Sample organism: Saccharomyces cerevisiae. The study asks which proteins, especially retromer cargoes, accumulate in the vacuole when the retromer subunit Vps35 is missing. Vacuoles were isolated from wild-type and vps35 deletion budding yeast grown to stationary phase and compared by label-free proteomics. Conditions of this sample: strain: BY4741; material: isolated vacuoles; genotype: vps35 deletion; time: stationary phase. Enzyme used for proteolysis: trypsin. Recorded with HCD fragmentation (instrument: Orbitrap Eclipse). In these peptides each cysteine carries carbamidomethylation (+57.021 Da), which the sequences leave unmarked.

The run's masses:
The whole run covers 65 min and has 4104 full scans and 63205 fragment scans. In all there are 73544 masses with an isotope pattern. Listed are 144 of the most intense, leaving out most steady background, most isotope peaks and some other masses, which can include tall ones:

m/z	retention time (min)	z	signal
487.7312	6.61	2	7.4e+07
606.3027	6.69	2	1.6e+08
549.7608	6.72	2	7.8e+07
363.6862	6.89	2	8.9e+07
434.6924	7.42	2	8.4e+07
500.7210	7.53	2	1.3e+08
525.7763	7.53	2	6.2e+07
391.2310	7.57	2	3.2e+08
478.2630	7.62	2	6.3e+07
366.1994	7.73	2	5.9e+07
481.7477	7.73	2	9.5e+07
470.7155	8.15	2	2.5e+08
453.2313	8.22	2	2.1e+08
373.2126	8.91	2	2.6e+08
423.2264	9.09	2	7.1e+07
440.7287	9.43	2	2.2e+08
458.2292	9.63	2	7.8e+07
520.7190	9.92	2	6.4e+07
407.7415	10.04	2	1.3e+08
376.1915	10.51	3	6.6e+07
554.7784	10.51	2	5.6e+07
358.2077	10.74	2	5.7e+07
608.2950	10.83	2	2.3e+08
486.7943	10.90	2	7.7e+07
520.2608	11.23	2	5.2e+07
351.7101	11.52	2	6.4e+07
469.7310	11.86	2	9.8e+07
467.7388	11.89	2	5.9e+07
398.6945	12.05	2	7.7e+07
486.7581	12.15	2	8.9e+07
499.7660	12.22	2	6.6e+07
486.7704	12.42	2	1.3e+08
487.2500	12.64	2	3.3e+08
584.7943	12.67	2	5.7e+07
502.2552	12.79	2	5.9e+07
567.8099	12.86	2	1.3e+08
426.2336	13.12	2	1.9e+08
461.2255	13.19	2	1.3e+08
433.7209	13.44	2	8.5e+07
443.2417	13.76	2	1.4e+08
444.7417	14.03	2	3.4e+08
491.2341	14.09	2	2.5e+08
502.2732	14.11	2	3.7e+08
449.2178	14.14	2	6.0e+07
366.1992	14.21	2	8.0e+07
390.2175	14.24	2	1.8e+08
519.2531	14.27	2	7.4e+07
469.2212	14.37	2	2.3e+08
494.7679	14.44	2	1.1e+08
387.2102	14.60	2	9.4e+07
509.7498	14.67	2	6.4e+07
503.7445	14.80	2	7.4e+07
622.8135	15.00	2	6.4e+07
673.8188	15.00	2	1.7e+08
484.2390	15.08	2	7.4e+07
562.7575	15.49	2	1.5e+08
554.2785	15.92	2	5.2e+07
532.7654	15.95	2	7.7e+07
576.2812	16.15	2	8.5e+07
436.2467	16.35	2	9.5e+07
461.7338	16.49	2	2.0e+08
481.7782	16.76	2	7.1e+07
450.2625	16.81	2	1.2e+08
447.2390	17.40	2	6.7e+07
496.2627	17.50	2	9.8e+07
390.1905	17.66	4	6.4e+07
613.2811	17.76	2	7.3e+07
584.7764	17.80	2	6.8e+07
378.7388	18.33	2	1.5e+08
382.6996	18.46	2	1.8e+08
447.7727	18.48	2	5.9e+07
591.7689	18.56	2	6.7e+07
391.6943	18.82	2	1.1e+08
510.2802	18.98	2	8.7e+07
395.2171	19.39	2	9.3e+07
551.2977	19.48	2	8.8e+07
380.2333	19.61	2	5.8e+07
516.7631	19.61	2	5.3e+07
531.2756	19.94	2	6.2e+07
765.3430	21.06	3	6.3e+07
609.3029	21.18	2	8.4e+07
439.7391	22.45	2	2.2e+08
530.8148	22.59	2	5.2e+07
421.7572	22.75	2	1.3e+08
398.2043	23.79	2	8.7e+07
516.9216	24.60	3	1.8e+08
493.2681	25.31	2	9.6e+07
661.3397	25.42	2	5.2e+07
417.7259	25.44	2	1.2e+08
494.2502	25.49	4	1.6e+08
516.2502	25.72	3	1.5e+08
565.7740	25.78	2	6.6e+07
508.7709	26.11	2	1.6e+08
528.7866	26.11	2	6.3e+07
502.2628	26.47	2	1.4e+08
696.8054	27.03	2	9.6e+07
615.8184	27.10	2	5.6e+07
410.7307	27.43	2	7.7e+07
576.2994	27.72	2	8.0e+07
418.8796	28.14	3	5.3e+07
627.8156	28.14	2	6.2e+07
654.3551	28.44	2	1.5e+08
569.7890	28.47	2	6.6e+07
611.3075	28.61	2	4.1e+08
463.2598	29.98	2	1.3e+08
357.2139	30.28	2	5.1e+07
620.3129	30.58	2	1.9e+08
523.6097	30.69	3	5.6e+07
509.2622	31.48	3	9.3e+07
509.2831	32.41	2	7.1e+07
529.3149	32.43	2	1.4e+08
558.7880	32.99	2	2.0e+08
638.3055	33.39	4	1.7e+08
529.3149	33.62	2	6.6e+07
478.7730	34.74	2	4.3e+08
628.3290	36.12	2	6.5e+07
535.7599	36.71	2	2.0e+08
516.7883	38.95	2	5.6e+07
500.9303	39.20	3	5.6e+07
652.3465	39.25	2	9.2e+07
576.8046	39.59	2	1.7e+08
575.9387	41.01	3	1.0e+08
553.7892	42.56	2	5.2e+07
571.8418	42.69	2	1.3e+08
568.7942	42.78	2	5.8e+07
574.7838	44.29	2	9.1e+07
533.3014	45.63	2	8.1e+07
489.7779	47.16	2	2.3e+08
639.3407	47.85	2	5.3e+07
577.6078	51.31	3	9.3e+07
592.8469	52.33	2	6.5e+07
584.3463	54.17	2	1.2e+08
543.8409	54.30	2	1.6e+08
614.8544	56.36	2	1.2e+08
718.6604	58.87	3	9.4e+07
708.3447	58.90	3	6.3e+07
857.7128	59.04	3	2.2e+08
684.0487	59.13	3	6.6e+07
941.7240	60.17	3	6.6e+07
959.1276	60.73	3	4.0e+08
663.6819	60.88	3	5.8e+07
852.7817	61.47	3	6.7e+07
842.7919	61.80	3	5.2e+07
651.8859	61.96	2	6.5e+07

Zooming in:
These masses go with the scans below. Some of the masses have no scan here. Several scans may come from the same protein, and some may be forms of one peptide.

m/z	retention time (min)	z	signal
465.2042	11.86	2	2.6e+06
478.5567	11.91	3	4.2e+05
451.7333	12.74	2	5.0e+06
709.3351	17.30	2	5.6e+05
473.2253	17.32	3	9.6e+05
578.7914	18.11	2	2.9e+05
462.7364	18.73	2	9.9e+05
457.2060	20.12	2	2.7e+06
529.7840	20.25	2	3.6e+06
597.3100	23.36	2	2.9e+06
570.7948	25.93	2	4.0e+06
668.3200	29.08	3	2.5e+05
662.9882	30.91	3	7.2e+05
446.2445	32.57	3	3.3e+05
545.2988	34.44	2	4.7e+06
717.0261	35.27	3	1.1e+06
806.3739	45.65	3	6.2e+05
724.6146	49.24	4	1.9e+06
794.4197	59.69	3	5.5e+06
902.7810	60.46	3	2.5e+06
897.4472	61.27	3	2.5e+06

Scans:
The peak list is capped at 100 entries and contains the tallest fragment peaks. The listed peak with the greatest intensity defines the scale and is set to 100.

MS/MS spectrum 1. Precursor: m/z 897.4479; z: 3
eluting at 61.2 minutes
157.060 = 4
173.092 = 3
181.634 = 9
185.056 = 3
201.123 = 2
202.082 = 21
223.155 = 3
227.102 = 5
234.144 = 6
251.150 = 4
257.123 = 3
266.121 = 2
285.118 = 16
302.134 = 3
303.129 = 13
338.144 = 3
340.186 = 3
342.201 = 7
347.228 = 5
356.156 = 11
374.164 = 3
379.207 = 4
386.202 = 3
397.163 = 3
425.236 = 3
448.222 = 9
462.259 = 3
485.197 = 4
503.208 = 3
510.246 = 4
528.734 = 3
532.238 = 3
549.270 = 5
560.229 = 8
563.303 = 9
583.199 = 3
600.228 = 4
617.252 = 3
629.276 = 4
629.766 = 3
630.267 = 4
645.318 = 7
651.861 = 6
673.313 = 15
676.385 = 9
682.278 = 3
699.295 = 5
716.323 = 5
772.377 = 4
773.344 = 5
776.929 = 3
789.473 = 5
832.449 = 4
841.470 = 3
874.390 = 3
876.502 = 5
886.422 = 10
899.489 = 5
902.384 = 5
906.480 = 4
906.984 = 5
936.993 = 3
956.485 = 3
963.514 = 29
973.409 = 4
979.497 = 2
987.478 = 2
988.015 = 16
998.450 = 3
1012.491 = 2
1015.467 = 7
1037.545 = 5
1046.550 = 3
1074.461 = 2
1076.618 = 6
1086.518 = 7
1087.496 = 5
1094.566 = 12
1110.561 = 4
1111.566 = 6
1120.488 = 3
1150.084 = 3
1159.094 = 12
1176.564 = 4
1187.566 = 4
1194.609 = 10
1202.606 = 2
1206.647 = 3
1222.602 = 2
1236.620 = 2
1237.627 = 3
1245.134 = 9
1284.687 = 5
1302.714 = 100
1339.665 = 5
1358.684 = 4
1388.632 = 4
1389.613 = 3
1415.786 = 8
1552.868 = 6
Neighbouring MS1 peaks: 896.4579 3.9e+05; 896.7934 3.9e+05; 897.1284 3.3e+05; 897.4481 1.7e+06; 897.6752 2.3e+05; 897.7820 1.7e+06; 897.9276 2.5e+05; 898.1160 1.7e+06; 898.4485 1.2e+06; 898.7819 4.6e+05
Peptide: SNTAENVYMQHIPEISSLLTDLSK (prob. 99%)
Assigned peaks: y2+ at 234.144; y3+ at 347.228; y4+ at 462.259; y5+ at 563.303; y6+ at 676.385; y7+ at 789.473; y8+ at 876.502; y10+ at 1076.618; y12+ at 1302.714; y12++ at 651.861; y13+ at 1415.786; y14+ at 1552.868; y14++ at 776.929; y16++ at 906.480; y17++ at 988.015; y18++ at 1037.545; y19++ at 1094.566; y20++ at 1159.094; y21++ at 1194.609; y22++ at 1245.134; b2+ at 202.082; b3+ at 303.129; b4+ at 374.164; b5+ at 503.208; b6+ at 617.252; b7+ at 716.323; b12+ at 1388.632; y15-NH3++ at 832.449; y17-NH3++ at 979.497; y20-H2O++ at 1150.084; y22-NH3++ at 1236.620; b2-NH3+ at 185.056; b3-H2O+ at 285.118; b4-H2O+ at 356.156; b5-H2O+ at 485.197; b6-NH3+ at 600.228; b7-NH3+ at 699.295; b11-H2O++ at 629.276; b11-NH3++ at 629.766; int TA at 173.092; int IS at 201.123; int HI-CO at 223.155; int PE at 227.102; int HI at 251.150; int TAE at 302.134; int IPE at 340.186; int QHI at 379.207; int MQH at 397.163; int MQHI at 510.246; int YMQH at 560.229; b11-NH3++ isotope at 630.267; y16++ isotope at 906.984

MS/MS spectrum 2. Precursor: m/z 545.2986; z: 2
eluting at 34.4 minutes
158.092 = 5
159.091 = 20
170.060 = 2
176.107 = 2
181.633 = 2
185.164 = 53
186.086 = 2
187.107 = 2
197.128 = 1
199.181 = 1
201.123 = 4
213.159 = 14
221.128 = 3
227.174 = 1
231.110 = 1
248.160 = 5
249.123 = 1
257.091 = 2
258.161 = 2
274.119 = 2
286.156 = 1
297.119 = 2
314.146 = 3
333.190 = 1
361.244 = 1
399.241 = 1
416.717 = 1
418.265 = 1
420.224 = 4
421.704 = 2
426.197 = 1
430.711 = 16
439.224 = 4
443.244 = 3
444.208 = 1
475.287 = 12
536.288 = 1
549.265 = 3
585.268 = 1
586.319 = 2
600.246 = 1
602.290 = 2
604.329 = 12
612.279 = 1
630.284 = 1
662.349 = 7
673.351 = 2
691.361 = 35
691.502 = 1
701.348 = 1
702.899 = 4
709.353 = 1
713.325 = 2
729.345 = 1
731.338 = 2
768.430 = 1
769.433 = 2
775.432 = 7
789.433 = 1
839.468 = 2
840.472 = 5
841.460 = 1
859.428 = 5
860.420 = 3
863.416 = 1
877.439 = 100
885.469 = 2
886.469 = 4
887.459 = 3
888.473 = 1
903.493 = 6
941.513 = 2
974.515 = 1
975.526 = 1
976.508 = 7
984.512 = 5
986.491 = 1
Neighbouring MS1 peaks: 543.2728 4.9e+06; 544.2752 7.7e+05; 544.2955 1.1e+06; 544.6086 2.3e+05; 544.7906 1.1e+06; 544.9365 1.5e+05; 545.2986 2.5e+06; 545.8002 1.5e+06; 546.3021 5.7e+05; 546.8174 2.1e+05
Peptide: LVWSEGGLTK (prob. 99%)
Assigned peaks: y2+ at 248.160; y3+ at 361.244; y4+ at 418.265; y5+ at 475.287; y6+ at 604.329; y7+ at 691.361; y8+ at 877.439; y8++ at 439.224; y9+ at 976.508; b2+ at 213.159; b3+ at 399.241; y6-H2O+ at 586.319; y7-H2O+ at 673.351; y8-H2O+ at 859.428; y8-NH3+ at 860.420; y8-NH3++ at 430.711; a2+ at 185.164; p-H2O++ at 536.288; int VW-CO at 258.161; int WS at 274.119; int VW at 286.156; immonium W at 159.091
Probable second peptide in the scan: NAQLLESWK (2+), giving b2+ at 186.086; b3+ at 314.146; y2+ at 333.190; y3+ at 420.224; y4+ at 549.265; y5+ at 662.349; y6+ at 775.432; y7+ at 903.493

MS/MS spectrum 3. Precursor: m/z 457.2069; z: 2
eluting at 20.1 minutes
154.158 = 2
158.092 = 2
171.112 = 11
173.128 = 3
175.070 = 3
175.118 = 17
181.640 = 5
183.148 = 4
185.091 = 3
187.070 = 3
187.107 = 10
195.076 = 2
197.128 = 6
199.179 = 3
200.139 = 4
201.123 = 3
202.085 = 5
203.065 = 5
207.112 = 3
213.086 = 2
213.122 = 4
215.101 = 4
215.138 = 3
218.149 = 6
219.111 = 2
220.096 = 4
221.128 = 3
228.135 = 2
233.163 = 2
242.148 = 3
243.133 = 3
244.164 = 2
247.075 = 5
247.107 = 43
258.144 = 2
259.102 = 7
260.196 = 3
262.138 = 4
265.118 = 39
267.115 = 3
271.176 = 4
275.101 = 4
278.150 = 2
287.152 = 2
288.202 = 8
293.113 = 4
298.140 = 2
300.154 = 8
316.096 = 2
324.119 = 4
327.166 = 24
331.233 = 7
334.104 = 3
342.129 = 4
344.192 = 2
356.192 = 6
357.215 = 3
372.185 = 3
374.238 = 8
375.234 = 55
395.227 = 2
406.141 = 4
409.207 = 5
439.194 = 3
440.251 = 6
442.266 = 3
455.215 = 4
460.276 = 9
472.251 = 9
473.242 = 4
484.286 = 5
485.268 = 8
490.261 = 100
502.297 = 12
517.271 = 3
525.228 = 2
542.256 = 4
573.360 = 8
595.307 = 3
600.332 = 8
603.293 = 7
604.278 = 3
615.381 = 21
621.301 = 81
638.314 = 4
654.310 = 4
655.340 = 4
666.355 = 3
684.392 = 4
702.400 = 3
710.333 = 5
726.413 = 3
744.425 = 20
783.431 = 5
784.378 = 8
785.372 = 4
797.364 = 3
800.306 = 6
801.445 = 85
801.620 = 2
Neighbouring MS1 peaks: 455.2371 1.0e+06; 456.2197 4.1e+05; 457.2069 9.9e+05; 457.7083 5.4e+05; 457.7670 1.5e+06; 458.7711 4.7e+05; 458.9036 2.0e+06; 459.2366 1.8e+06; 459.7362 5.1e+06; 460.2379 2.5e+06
Peptide: EYMDSIR (prob. 99%)
Assigned peaks: y1+ at 175.118; y2+ at 288.202; y3+ at 375.234; y4+ at 490.261; y5+ at 621.301; b2+ at 293.113; y1-NH3+ at 158.092; y2-NH3+ at 271.176; y4-H2O+ at 472.251; y4-NH3+ at 473.242; y5-H2O+ at 603.293; y5-NH3+ at 604.278; b2-H2O+ at 275.101; b3-H2O+ at 406.141; a2+ at 265.118; int MDS-H2O at 316.096; int MDS at 334.104
Probable second peptide in the scan: LGEIQNIK (2+), giving b2+ at 171.112; y2+ at 260.196; b3+ at 300.154; y3+ at 374.238; y4+ at 502.297; y5+ at 615.381; b6+ at 655.340; y6+ at 744.425; y7+ at 801.445

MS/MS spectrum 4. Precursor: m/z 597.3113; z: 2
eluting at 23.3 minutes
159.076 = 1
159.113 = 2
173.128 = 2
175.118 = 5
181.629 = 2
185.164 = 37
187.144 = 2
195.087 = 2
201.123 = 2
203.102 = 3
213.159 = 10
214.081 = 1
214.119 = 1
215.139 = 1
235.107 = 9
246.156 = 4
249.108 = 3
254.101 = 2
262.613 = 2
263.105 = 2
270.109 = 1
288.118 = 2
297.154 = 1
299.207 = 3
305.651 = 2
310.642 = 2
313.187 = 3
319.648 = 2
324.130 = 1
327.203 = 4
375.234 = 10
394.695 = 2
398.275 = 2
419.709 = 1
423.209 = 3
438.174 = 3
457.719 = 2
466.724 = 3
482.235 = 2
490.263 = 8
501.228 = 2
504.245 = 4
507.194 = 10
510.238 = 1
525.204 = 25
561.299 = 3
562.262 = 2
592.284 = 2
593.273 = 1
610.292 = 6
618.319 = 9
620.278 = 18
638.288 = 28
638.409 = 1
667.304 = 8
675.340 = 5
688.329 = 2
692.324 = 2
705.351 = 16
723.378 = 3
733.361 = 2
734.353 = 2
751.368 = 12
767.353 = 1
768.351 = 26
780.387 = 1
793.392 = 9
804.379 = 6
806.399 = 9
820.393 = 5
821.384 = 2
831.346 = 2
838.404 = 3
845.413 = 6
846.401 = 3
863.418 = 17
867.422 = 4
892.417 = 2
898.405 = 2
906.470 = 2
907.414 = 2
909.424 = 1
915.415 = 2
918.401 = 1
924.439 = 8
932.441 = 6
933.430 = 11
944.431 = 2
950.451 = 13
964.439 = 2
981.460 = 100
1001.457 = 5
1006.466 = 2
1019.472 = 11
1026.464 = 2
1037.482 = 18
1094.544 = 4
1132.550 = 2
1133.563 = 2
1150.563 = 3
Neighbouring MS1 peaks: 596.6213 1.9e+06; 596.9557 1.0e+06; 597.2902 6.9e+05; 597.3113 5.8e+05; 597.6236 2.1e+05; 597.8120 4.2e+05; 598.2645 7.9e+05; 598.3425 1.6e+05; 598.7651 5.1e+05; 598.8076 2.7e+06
Peptide: VIGGVTYEEAR (prob. 99%)
Assigned peaks: y1+ at 175.118; y2+ at 246.156; y4+ at 504.245; y5+ at 667.304; y6+ at 768.351; y7+ at 867.422; y8+ at 924.439; y9+ at 981.460; y10+ at 1094.544; b2+ at 213.159; b4+ at 327.203; y8-NH3+ at 907.414; y9-NH3+ at 964.439; a2+ at 185.164; a4+ at 299.207; int GGV at 214.119

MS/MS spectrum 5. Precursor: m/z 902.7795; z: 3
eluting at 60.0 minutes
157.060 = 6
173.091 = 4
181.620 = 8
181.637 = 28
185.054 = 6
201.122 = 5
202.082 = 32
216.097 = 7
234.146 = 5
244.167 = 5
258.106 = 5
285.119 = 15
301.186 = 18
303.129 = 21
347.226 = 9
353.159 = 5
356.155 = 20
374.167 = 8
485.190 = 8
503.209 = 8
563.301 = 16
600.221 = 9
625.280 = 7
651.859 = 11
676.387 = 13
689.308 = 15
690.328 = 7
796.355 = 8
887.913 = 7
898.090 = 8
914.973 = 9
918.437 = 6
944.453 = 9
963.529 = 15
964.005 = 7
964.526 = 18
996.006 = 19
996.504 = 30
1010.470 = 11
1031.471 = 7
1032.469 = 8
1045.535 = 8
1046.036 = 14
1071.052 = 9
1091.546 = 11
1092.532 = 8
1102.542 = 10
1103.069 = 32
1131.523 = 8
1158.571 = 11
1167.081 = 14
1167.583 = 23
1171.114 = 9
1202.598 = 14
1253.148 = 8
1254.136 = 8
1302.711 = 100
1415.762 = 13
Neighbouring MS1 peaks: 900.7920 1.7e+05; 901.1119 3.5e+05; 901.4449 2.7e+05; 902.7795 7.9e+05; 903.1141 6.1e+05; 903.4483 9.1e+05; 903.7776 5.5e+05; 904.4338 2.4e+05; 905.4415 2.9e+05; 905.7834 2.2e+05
Compared with scan 1, the neutral mass is about 15.99 Da heavier. The peaks in common include that scan's b4+, b5+, y2+, y3+, y5+, y6+, y12+ and y12++. Moved by the same mass, divided by the ion's charge: scan 1's y17++ to 996.006, y18++ to 1045.535, y20++ to 1167.081, y21++ to 1202.598, y22++ to 1253.148.
Peptide: SNTAENVYM(ox)QHIPEISSLLTDLSK (prob. 99%)
Assigned peaks: y2+ at 234.146; y3+ at 347.226; y5+ at 563.301; y6+ at 676.387; y9+ at 963.529; y12+ at 1302.711; y12++ at 651.859; y17++ at 996.006; y18++ at 1045.535; y20++ at 1167.081; y21++ at 1202.598; y22++ at 1253.148; b2+ at 202.082; b3+ at 303.129; b4+ at 374.167; b5+ at 503.209; y17-CH4SO++ at 964.005; y20-NH3++ at 1158.571; b2-NH3+ at 185.054; b3-H2O+ at 285.119; b4-H2O+ at 356.155; b5-H2O+ at 485.190; b6-NH3+ at 600.221; int TA at 173.091; int IS at 201.122; int NT at 216.097; y9+ isotope at 964.526; y17++ isotope at 996.504; y18++ isotope at 1046.036; y20++ isotope at 1167.583

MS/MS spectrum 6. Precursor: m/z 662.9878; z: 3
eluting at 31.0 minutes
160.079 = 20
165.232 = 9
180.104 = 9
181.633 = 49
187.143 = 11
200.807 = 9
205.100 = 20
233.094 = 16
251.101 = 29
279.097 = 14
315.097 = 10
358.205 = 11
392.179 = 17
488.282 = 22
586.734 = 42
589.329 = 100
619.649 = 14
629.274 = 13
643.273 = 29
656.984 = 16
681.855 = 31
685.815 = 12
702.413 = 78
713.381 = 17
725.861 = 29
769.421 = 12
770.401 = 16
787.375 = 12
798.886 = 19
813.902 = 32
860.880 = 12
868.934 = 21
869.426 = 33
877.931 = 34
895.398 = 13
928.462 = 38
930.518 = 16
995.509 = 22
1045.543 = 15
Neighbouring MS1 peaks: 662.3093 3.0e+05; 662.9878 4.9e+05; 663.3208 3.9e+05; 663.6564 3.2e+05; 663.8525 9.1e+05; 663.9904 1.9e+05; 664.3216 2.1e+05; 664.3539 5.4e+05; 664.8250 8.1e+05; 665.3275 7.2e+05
Peptide: MTQSNHDKDDILTELAR (prob. 99%)
Assigned peaks: y4+ at 488.282; y5+ at 589.329; y6+ at 702.413; y8+ at 930.518; y9+ at 1045.543; y12++ at 713.381; y13++ at 770.401; y14++ at 813.902; y15++ at 877.931; y16++ at 928.462; b2+ at 233.094; b10++ at 586.734; b11++ at 643.273; y15-H2O++ at 868.934; y15-NH3++ at 869.426; a2+ at 205.100; p-H2O+++ at 656.984

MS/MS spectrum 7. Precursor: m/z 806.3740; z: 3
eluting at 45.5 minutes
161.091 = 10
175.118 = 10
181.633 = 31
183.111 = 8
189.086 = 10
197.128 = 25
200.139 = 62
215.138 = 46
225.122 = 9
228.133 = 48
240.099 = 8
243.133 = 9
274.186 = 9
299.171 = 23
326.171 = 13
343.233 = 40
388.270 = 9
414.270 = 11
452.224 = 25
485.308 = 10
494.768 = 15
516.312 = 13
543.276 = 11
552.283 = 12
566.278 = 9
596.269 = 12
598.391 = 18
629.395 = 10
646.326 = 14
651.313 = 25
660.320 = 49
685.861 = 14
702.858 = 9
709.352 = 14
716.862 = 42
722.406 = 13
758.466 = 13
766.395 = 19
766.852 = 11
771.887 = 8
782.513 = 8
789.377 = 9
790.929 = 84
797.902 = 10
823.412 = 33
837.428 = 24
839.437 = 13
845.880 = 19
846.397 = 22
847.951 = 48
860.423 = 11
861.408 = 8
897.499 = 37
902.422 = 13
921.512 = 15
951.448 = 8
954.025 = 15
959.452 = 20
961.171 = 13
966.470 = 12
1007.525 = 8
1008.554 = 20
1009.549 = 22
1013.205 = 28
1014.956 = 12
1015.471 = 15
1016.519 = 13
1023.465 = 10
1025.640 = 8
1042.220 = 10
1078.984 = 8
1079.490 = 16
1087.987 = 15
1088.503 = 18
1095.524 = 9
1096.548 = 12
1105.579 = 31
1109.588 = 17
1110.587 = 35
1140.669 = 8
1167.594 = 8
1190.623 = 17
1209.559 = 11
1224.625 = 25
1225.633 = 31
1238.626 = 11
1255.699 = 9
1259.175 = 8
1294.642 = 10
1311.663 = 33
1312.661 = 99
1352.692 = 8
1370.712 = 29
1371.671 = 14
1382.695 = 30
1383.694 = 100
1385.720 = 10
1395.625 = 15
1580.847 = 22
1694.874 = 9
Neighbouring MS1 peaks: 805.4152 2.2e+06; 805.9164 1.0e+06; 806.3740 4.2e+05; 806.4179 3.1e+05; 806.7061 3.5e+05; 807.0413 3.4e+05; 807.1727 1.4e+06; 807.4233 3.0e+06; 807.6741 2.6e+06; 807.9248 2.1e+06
Peptide: EIEQNLSAHDANEEDFSDLIK (prob. 99%)
Assigned peaks: y6+ at 722.406; y7+ at 837.428; y8+ at 966.470; y9+ at 1095.524; y10+ at 1209.559; y12+ at 1395.625; y13++ at 766.852; y15++ at 845.880; y16++ at 902.422; y17++ at 959.452; y18++ at 1023.465; y19++ at 1087.987; b2+ at 243.133; y18-NH3++ at 1014.956; y19-H2O++ at 1078.984; y19-NH3++ at 1079.490; b2-H2O+ at 225.122; b5-H2O+ at 596.269; b6-H2O+ at 709.352; a2+ at 215.138

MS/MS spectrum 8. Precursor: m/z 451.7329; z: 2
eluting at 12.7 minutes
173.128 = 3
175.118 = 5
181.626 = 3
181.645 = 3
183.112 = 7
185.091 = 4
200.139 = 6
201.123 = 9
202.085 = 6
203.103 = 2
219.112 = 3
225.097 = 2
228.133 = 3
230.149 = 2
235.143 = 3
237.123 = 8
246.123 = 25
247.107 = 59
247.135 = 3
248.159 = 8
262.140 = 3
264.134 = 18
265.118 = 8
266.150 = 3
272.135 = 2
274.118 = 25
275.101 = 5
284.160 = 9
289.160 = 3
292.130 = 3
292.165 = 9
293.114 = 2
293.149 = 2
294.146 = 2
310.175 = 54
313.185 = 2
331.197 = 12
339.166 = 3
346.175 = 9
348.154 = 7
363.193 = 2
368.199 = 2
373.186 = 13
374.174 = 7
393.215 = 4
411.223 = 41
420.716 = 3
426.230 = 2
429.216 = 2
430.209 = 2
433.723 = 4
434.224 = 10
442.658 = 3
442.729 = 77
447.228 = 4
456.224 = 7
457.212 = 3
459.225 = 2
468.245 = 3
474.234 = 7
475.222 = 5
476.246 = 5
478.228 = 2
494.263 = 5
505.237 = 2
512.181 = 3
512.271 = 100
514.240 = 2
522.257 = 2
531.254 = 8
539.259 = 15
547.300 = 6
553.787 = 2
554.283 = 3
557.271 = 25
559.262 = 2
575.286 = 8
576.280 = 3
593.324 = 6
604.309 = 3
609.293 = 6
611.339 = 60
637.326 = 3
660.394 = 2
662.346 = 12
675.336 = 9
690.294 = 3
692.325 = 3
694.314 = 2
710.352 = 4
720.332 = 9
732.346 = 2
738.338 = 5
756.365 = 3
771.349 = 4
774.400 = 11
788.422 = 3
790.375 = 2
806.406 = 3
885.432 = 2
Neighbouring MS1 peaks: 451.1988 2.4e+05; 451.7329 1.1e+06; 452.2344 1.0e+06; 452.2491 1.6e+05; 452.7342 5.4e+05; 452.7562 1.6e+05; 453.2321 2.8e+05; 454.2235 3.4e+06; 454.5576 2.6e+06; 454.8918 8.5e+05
Peptide: QYVTTYK (prob. 99%)
Assigned peaks: y2+ at 310.175; y3+ at 411.223; y4+ at 512.271; y5+ at 611.339; y6+ at 774.400; b2+ at 292.130; y2-H2O+ at 292.165; y2-NH3+ at 293.149; y3-H2O+ at 393.215; y4-H2O+ at 494.263; y5-H2O+ at 593.324; b2-H2O+ at 274.118; b2-NH3+ at 275.101; b3-H2O+ at 373.186; b3-NH3+ at 374.174; b4-H2O+ at 474.234; b4-NH3+ at 475.222; b5-H2O+ at 575.286; b6-H2O+ at 738.338; a2+ at 264.134; p-H2O++ at 442.729; int VT-CO at 173.128; int VT-H2O at 183.112; int TT-H2O at 185.091; int VT at 201.123; int TT at 203.103; int TY-CO at 237.123; int TY-H2O at 247.107; int TY at 265.118

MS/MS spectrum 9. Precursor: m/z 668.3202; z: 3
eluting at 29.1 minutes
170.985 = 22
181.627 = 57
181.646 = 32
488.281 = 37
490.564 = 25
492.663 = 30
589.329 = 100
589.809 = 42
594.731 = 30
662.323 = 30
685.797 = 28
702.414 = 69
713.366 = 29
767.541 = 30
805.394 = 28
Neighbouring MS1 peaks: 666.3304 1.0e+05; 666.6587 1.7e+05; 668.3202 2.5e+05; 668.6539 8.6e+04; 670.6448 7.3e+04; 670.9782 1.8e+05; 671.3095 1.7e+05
Against scan 6, this peptide measures about 16.00 Da heavier. The peaks in common include scan 6's y4+, y5+, y6+ and y12++. Shifted by that mass, divided by the ion's charge: that scan's b10++ to 594.731.
Peptide: M(ox)TQSNHDKDDILTELAR (prob. 90%)
Assigned peaks: y4+ at 488.281; y5+ at 589.329; y6+ at 702.414; y12++ at 713.366; b10++ at 594.731; y14-NH3++ at 805.394; p-H2O+++ at 662.323

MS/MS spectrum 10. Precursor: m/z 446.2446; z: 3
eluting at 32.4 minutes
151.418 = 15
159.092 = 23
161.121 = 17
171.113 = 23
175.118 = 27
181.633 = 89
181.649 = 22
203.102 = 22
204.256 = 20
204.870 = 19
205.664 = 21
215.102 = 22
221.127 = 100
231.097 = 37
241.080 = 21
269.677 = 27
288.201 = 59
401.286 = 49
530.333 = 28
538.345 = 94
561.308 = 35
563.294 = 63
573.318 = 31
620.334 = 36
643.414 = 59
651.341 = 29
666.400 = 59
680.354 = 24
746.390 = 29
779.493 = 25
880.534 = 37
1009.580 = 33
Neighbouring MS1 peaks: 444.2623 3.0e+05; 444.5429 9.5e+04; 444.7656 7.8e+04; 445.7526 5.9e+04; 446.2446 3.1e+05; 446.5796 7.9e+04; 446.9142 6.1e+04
Peptide: PTEETLQHLLR (prob. 99%)
Assigned peaks: y1+ at 175.118; y2+ at 288.201; y3+ at 401.286; y4+ at 538.345; y4++ at 269.677; y5+ at 666.400; y6+ at 779.493; y7+ at 880.534; y8+ at 1009.580; y10++ at 620.334; y9-NH3++ at 561.308; a2+ at 171.113; int TE-CO at 203.102; int TE at 231.097

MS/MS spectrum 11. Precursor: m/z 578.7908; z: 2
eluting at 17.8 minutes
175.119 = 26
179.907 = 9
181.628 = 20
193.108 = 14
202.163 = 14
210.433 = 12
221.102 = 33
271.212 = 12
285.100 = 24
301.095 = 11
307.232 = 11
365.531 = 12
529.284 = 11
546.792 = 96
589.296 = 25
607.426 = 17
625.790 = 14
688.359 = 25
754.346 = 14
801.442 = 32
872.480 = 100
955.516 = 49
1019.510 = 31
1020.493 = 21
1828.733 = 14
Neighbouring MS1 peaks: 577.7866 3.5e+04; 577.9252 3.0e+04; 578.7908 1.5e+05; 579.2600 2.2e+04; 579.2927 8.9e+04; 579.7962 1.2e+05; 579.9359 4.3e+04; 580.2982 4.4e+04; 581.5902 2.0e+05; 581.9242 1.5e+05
Peptide: HM(ox)AIVGELDR (prob. 99%)
Assigned peaks: y1+ at 175.119; y5+ at 589.296; y6+ at 688.359; y7+ at 801.442; y8+ at 872.480; y9+ at 1019.510; b2+ at 285.100; b7+ at 754.346; y9-CH4SO+ at 955.516; b2-CH4SO+ at 221.102; p-CH4SO++ at 546.792

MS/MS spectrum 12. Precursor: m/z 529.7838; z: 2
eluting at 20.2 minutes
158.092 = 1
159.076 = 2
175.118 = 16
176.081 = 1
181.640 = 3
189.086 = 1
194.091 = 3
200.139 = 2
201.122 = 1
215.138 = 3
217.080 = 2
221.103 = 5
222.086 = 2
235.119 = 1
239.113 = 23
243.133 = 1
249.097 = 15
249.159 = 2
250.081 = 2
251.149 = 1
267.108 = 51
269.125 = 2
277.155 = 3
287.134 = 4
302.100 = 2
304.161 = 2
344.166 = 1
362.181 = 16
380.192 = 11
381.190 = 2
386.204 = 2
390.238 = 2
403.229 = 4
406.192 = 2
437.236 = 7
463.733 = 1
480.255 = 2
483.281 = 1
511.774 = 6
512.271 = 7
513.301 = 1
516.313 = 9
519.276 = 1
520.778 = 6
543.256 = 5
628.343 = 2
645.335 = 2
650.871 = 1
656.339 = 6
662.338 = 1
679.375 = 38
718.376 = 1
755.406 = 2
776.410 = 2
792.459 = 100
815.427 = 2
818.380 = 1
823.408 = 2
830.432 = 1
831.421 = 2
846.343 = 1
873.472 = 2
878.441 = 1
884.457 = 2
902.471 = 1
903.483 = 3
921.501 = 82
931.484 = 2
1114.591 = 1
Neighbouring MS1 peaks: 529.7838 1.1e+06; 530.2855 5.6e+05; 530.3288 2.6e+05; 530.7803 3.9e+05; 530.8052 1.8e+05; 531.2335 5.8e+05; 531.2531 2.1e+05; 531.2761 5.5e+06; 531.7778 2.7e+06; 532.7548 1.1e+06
Peptide: HEIYLVER (prob. 99%)
Assigned peaks: y1+ at 175.118; y2+ at 304.161; y3+ at 403.229; y4+ at 516.313; y5+ at 679.375; y6+ at 792.459; y7+ at 921.501; b2+ at 267.108; b3+ at 380.192; b4+ at 543.256; b5+ at 656.339; b6+ at 755.406; b7+ at 884.457; y1-NH3+ at 158.092; y2-NH3+ at 287.134; y3-NH3+ at 386.204; y7-H2O+ at 903.483; b2-H2O+ at 249.097; b3-H2O+ at 362.181; a2+ at 239.113; a5+ at 628.343; p-H2O++ at 520.778; int EI-CO at 215.138; int EI at 243.133; int IY-CO at 249.159; int IY at 277.155; int IYL at 390.238; int EIYL at 519.276

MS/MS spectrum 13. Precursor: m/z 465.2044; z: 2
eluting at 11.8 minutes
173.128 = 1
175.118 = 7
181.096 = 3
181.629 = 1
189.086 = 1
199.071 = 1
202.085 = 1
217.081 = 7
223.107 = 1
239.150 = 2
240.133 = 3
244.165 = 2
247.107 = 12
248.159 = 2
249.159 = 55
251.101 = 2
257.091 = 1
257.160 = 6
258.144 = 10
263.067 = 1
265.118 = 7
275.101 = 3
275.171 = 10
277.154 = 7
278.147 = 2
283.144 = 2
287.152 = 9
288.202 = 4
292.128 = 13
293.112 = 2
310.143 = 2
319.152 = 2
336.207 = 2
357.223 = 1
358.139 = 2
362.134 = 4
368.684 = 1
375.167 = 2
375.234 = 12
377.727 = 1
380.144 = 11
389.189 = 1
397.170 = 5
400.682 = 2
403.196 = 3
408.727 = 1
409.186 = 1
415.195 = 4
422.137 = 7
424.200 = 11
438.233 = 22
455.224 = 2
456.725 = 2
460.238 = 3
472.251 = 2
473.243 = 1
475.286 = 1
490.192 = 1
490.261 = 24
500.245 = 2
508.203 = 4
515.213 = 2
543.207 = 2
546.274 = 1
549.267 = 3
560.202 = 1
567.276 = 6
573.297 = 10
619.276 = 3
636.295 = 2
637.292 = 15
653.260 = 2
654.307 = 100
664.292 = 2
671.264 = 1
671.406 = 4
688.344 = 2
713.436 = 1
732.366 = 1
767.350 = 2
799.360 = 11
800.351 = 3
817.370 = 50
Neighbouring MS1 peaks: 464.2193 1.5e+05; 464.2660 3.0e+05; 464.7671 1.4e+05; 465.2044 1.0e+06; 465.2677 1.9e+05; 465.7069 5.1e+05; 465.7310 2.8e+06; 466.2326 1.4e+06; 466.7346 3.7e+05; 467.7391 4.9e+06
Against scan 3, the neutral mass is about 16.00 Da heavier. Recurring here: scan 3's b2+, y1+, y2+, y3+ and y4+. Shifted by that mass: that scan's y5+ to 637.292.
Peptide: EYM(ox)DSIR (prob. 99%)
Assigned peaks: y1+ at 175.118; y2+ at 288.202; y3+ at 375.234; y4+ at 490.261; y5+ at 637.292; y5++ at 319.152; y6+ at 800.351; y6++ at 400.682; b2+ at 293.112; y3-H2O+ at 357.223; y4-H2O+ at 472.251; y5-CH4SO+ at 573.297; y5-CH4SO++ at 287.152; y5-H2O++ at 310.143; y6-CH4SO++ at 368.684; b2-H2O+ at 275.101; b3-H2O+ at 422.137; a2+ at 265.118

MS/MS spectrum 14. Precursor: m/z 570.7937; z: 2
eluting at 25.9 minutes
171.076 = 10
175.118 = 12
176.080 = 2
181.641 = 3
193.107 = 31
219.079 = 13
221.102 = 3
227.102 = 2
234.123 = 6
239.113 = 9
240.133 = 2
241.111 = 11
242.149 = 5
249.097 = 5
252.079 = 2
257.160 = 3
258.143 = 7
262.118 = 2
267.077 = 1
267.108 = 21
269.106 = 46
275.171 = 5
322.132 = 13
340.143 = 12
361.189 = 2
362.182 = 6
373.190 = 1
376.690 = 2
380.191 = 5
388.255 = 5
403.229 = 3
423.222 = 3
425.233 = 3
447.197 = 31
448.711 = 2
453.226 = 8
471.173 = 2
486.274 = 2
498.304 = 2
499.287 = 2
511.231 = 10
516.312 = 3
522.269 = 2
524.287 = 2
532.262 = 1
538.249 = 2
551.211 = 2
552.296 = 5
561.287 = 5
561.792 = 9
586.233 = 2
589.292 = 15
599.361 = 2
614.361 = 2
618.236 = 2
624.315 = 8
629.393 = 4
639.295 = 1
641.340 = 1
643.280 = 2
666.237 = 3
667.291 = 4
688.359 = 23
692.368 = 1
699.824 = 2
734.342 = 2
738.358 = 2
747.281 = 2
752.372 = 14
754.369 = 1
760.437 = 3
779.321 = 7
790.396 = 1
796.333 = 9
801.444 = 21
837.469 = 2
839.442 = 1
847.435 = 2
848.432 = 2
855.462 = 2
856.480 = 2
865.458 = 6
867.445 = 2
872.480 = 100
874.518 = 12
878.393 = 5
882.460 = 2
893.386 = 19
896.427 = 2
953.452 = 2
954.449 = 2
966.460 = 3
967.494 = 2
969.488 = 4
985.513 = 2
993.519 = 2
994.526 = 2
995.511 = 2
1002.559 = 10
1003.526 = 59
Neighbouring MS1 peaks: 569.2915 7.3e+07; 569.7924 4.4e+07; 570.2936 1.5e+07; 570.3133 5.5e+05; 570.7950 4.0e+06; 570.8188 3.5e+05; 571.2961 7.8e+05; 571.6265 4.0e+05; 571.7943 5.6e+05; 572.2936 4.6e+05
Compared with scan 11, this peptide measures about 15.99 Da lighter. Recurring here: scan 11's y1+, y5+, y6+, y7+ and y8+. Shifted by that mass: scan 11's b2+ to 269.106, b7+ to 738.358, y9+ to 1003.526.
Peptide: HMAIVGELDR (prob. 99%)
Assigned peaks: y1+ at 175.118; y3+ at 403.229; y5+ at 589.292; y6+ at 688.359; y7+ at 801.444; y8+ at 872.480; y9+ at 1003.526; b2+ at 269.106; b3+ at 340.143; b4+ at 453.226; b5+ at 552.296; b7+ at 738.358; b9+ at 966.460; y8-NH3+ at 855.462; y9-H2O+ at 985.513; b3-H2O+ at 322.132; a2+ at 241.111; a4+ at 425.233; p-H2O++ at 561.792
Probable second peptide in the scan: HELMIQLQK (2+), giving b2+ at 267.108; y2+ at 275.171; b3+ at 380.191; y3+ at 388.255; b4+ at 511.231; y4+ at 516.312; b5+ at 624.315; y5+ at 629.393; b6+ at 752.372; y6+ at 760.437; b7+ at 865.458; b8+ at 993.519; y8+ at 1002.559

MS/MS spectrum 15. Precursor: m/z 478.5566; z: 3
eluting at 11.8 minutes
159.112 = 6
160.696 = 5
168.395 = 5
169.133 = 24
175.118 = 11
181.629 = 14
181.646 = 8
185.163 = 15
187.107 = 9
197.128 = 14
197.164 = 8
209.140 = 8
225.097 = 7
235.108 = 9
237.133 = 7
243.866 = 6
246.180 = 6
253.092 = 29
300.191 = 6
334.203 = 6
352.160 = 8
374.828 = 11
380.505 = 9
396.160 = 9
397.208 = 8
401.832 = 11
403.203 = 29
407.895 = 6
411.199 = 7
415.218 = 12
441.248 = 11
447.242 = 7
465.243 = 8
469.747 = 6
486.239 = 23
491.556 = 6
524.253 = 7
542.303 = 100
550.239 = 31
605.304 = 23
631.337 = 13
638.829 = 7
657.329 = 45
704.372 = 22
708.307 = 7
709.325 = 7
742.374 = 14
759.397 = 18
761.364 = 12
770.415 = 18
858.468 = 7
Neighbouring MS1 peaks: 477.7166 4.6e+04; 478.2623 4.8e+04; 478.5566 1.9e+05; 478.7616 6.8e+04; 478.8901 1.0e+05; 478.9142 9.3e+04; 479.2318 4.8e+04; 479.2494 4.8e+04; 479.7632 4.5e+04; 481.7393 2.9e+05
Peptide: LVHDFNGTM(ox)NNR (prob. 90%)
Assigned peaks: y1+ at 175.118; y3+ at 403.203; y4+ at 550.239; y6+ at 708.307; b4+ at 465.243; y4-CH4SO+ at 486.239; b6-NH3+ at 709.325; a2+ at 185.163

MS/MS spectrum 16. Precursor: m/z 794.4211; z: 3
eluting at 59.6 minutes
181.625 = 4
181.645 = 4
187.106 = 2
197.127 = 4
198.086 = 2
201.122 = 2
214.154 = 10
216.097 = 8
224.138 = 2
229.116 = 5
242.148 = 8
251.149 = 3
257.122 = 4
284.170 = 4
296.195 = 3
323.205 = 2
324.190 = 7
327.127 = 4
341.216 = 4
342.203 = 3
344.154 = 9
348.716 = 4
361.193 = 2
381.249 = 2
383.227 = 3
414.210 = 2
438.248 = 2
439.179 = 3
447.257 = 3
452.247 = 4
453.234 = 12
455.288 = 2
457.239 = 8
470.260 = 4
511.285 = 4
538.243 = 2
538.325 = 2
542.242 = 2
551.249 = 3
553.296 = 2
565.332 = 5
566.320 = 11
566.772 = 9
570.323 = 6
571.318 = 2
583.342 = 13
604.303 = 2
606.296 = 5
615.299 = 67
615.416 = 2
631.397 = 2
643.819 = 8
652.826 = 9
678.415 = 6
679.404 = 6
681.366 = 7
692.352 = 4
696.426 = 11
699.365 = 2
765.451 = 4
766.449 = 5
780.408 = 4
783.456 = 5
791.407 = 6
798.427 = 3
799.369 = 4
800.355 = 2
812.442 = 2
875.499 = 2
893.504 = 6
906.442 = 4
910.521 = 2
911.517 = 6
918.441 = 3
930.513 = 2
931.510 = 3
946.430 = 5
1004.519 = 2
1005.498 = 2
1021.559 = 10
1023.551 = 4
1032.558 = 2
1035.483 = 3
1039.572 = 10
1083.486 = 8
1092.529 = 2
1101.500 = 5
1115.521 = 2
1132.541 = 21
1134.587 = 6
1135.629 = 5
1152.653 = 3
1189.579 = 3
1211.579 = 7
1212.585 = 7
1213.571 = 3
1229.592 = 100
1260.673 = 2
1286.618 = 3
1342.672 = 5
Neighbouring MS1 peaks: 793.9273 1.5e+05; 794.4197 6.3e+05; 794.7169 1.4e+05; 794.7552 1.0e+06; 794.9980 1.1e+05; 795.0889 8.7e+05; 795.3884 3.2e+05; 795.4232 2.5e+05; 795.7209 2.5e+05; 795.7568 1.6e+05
Peptide: QLVEILSQQLPPEDVNFFHK (prob. 99%)
Assigned peaks: y2+ at 284.170; y5+ at 692.352; y6+ at 791.407; y7+ at 906.442; y8+ at 1035.483; y9+ at 1132.541; y9++ at 566.772; y10+ at 1229.592; y10++ at 615.299; y11+ at 1342.672; b2+ at 242.148; b3+ at 341.216; b4+ at 470.260; b5+ at 583.342; b6+ at 696.426; b7+ at 783.456; b8+ at 911.517; b9+ at 1039.572; b10+ at 1152.653; y3-NH3+ at 414.210; y9-NH3+ at 1115.521; y10-H2O+ at 1211.579; y10-H2O++ at 606.296; b2-H2O+ at 224.138; b3-H2O+ at 323.205; b3-NH3+ at 324.190; b4-H2O+ at 452.247; b4-NH3+ at 453.234; b5-H2O+ at 565.332; b5-NH3+ at 566.320; b6-H2O+ at 678.415; b6-NH3+ at 679.404; b7-H2O+ at 765.451; b8-H2O+ at 893.504; b9-H2O+ at 1021.559; b10-NH3+ at 1135.629; a2+ at 214.154; int SQ-H2O at 198.086; int LS at 201.122; int SQ at 216.097; int VE at 229.116; int QQ at 257.122; int LVE at 342.203; int SQQ at 344.154; int PPED at 439.179; int LVEI at 455.288; int LSQQ at 457.239; y10-H2O+ isotope at 1212.585

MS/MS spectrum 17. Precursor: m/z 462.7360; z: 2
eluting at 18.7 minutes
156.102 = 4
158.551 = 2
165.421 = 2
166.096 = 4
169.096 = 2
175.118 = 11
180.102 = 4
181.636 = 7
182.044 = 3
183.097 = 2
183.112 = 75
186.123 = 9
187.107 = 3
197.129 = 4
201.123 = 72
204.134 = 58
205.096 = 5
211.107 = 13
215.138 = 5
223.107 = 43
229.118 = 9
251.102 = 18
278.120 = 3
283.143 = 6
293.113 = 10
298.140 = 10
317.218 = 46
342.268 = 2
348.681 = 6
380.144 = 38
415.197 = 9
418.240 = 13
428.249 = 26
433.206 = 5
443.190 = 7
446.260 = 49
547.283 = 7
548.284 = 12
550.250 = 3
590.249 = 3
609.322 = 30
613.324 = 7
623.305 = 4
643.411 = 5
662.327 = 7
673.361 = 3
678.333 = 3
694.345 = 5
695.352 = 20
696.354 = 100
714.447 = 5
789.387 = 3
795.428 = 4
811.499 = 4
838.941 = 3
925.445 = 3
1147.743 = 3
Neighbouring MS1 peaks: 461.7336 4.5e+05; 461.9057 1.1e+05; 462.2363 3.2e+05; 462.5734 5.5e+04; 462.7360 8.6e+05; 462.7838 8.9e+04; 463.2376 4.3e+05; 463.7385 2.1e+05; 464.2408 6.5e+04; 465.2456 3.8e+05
Peptide: EVSYEIGK (prob. 99%)
Assigned peaks: y2+ at 204.134; y3+ at 317.218; y4+ at 446.260; y5+ at 609.322; y6+ at 696.354; y6++ at 348.681; y7+ at 795.428; b2+ at 229.118; y2-H2O+ at 186.123; y2-NH3+ at 187.107; y4-H2O+ at 428.249; b2-H2O+ at 211.107; b3-H2O+ at 298.140; b5-H2O+ at 590.249; a2+ at 201.123; int SY-CO at 223.107; int SY at 251.102; int YE at 293.113; int SYE at 380.144

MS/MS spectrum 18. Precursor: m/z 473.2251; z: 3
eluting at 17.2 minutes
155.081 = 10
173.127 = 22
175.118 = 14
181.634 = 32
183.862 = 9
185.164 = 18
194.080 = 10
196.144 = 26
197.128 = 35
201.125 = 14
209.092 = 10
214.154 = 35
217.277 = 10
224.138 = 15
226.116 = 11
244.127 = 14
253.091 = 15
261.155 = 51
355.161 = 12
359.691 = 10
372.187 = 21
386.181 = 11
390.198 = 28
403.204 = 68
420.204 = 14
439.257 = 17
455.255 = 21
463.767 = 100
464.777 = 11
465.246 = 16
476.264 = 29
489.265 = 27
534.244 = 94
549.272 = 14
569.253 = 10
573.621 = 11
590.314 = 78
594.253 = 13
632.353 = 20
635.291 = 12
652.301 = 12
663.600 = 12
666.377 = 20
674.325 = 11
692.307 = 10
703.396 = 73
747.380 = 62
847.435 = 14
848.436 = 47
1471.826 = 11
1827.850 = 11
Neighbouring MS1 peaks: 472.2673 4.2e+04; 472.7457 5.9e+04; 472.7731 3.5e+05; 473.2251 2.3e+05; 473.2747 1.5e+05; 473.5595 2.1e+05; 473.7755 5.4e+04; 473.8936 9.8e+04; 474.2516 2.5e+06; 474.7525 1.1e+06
Compared with scan 15, the neutral mass is about 15.99 Da lighter. Shared peaks include that scan's b4+, y1+ and y3+. Shifted by that mass: scan 15's y4+ to 534.244, y6+ to 692.307.
Peptide: LVHDFNGTMNNR (prob. 99%)
Assigned peaks: y1+ at 175.118; y3+ at 403.204; y4+ at 534.244; y5+ at 635.291; y6+ at 692.307; b4+ at 465.246; y3-NH3+ at 386.181; y10-H2O++ at 594.253; a2+ at 185.164
Probable second peptide in the scan: QILTVENK (2+), giving y2+ at 261.155; y3+ at 390.198; y4+ at 489.265; y5+ at 590.314; y6+ at 703.396

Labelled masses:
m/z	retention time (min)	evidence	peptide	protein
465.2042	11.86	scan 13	EYM(ox)DSIR	VPS45
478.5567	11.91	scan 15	LVHDFNGTM(ox)NNR	VPS45
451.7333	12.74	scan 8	QYVTTYK	VPS45
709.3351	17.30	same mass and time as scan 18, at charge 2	LVHDFNGTMNNR	VPS45
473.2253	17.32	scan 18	LVHDFNGTMNNR	VPS45
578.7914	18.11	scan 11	HM(ox)AIVGELDR	VPS45
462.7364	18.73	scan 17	EVSYEIGK	VPS45
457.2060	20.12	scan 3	EYMDSIR	VPS45
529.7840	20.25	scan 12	HEIYLVER	VPS45
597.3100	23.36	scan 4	VIGGVTYEEAR	VPS45
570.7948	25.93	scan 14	HMAIVGELDR	VPS45
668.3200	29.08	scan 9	M(ox)TQSNHDKDDILTELAR	VPS45
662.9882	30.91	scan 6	MTQSNHDKDDILTELAR	VPS45
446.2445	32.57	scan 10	PTEETLQHLLR	VPS45
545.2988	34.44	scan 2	LVWSEGGLTK	VPS45
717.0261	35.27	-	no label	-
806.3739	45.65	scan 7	EIEQNLSAHDANEEDFSDLIK	VPS45
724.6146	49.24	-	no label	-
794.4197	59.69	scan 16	QLVEILSQQLPPEDVNFFHK	VPS45
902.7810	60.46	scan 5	SNTAENVYM(ox)QHIPEISSLLTDLSK	VPS45
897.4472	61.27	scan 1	SNTAENVYMQHIPEISSLLTDLSK	VPS45

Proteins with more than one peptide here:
- Scans 1, 2, 3, 4, 5, 6, 7, 8, 9, 10, 11, 12, 13, 14, 15, 16, 17 and 18: 13 peptides of Vacuolar protein sorting-associated protein 45 (VPS45, P38932). These scans cover residues 57-64, 84-94, 161-170, 203-210, 303-309, 344-353, 365-385, 417-436, 447-463, 473-496, 531-553 and 568-574 of its 577 residues.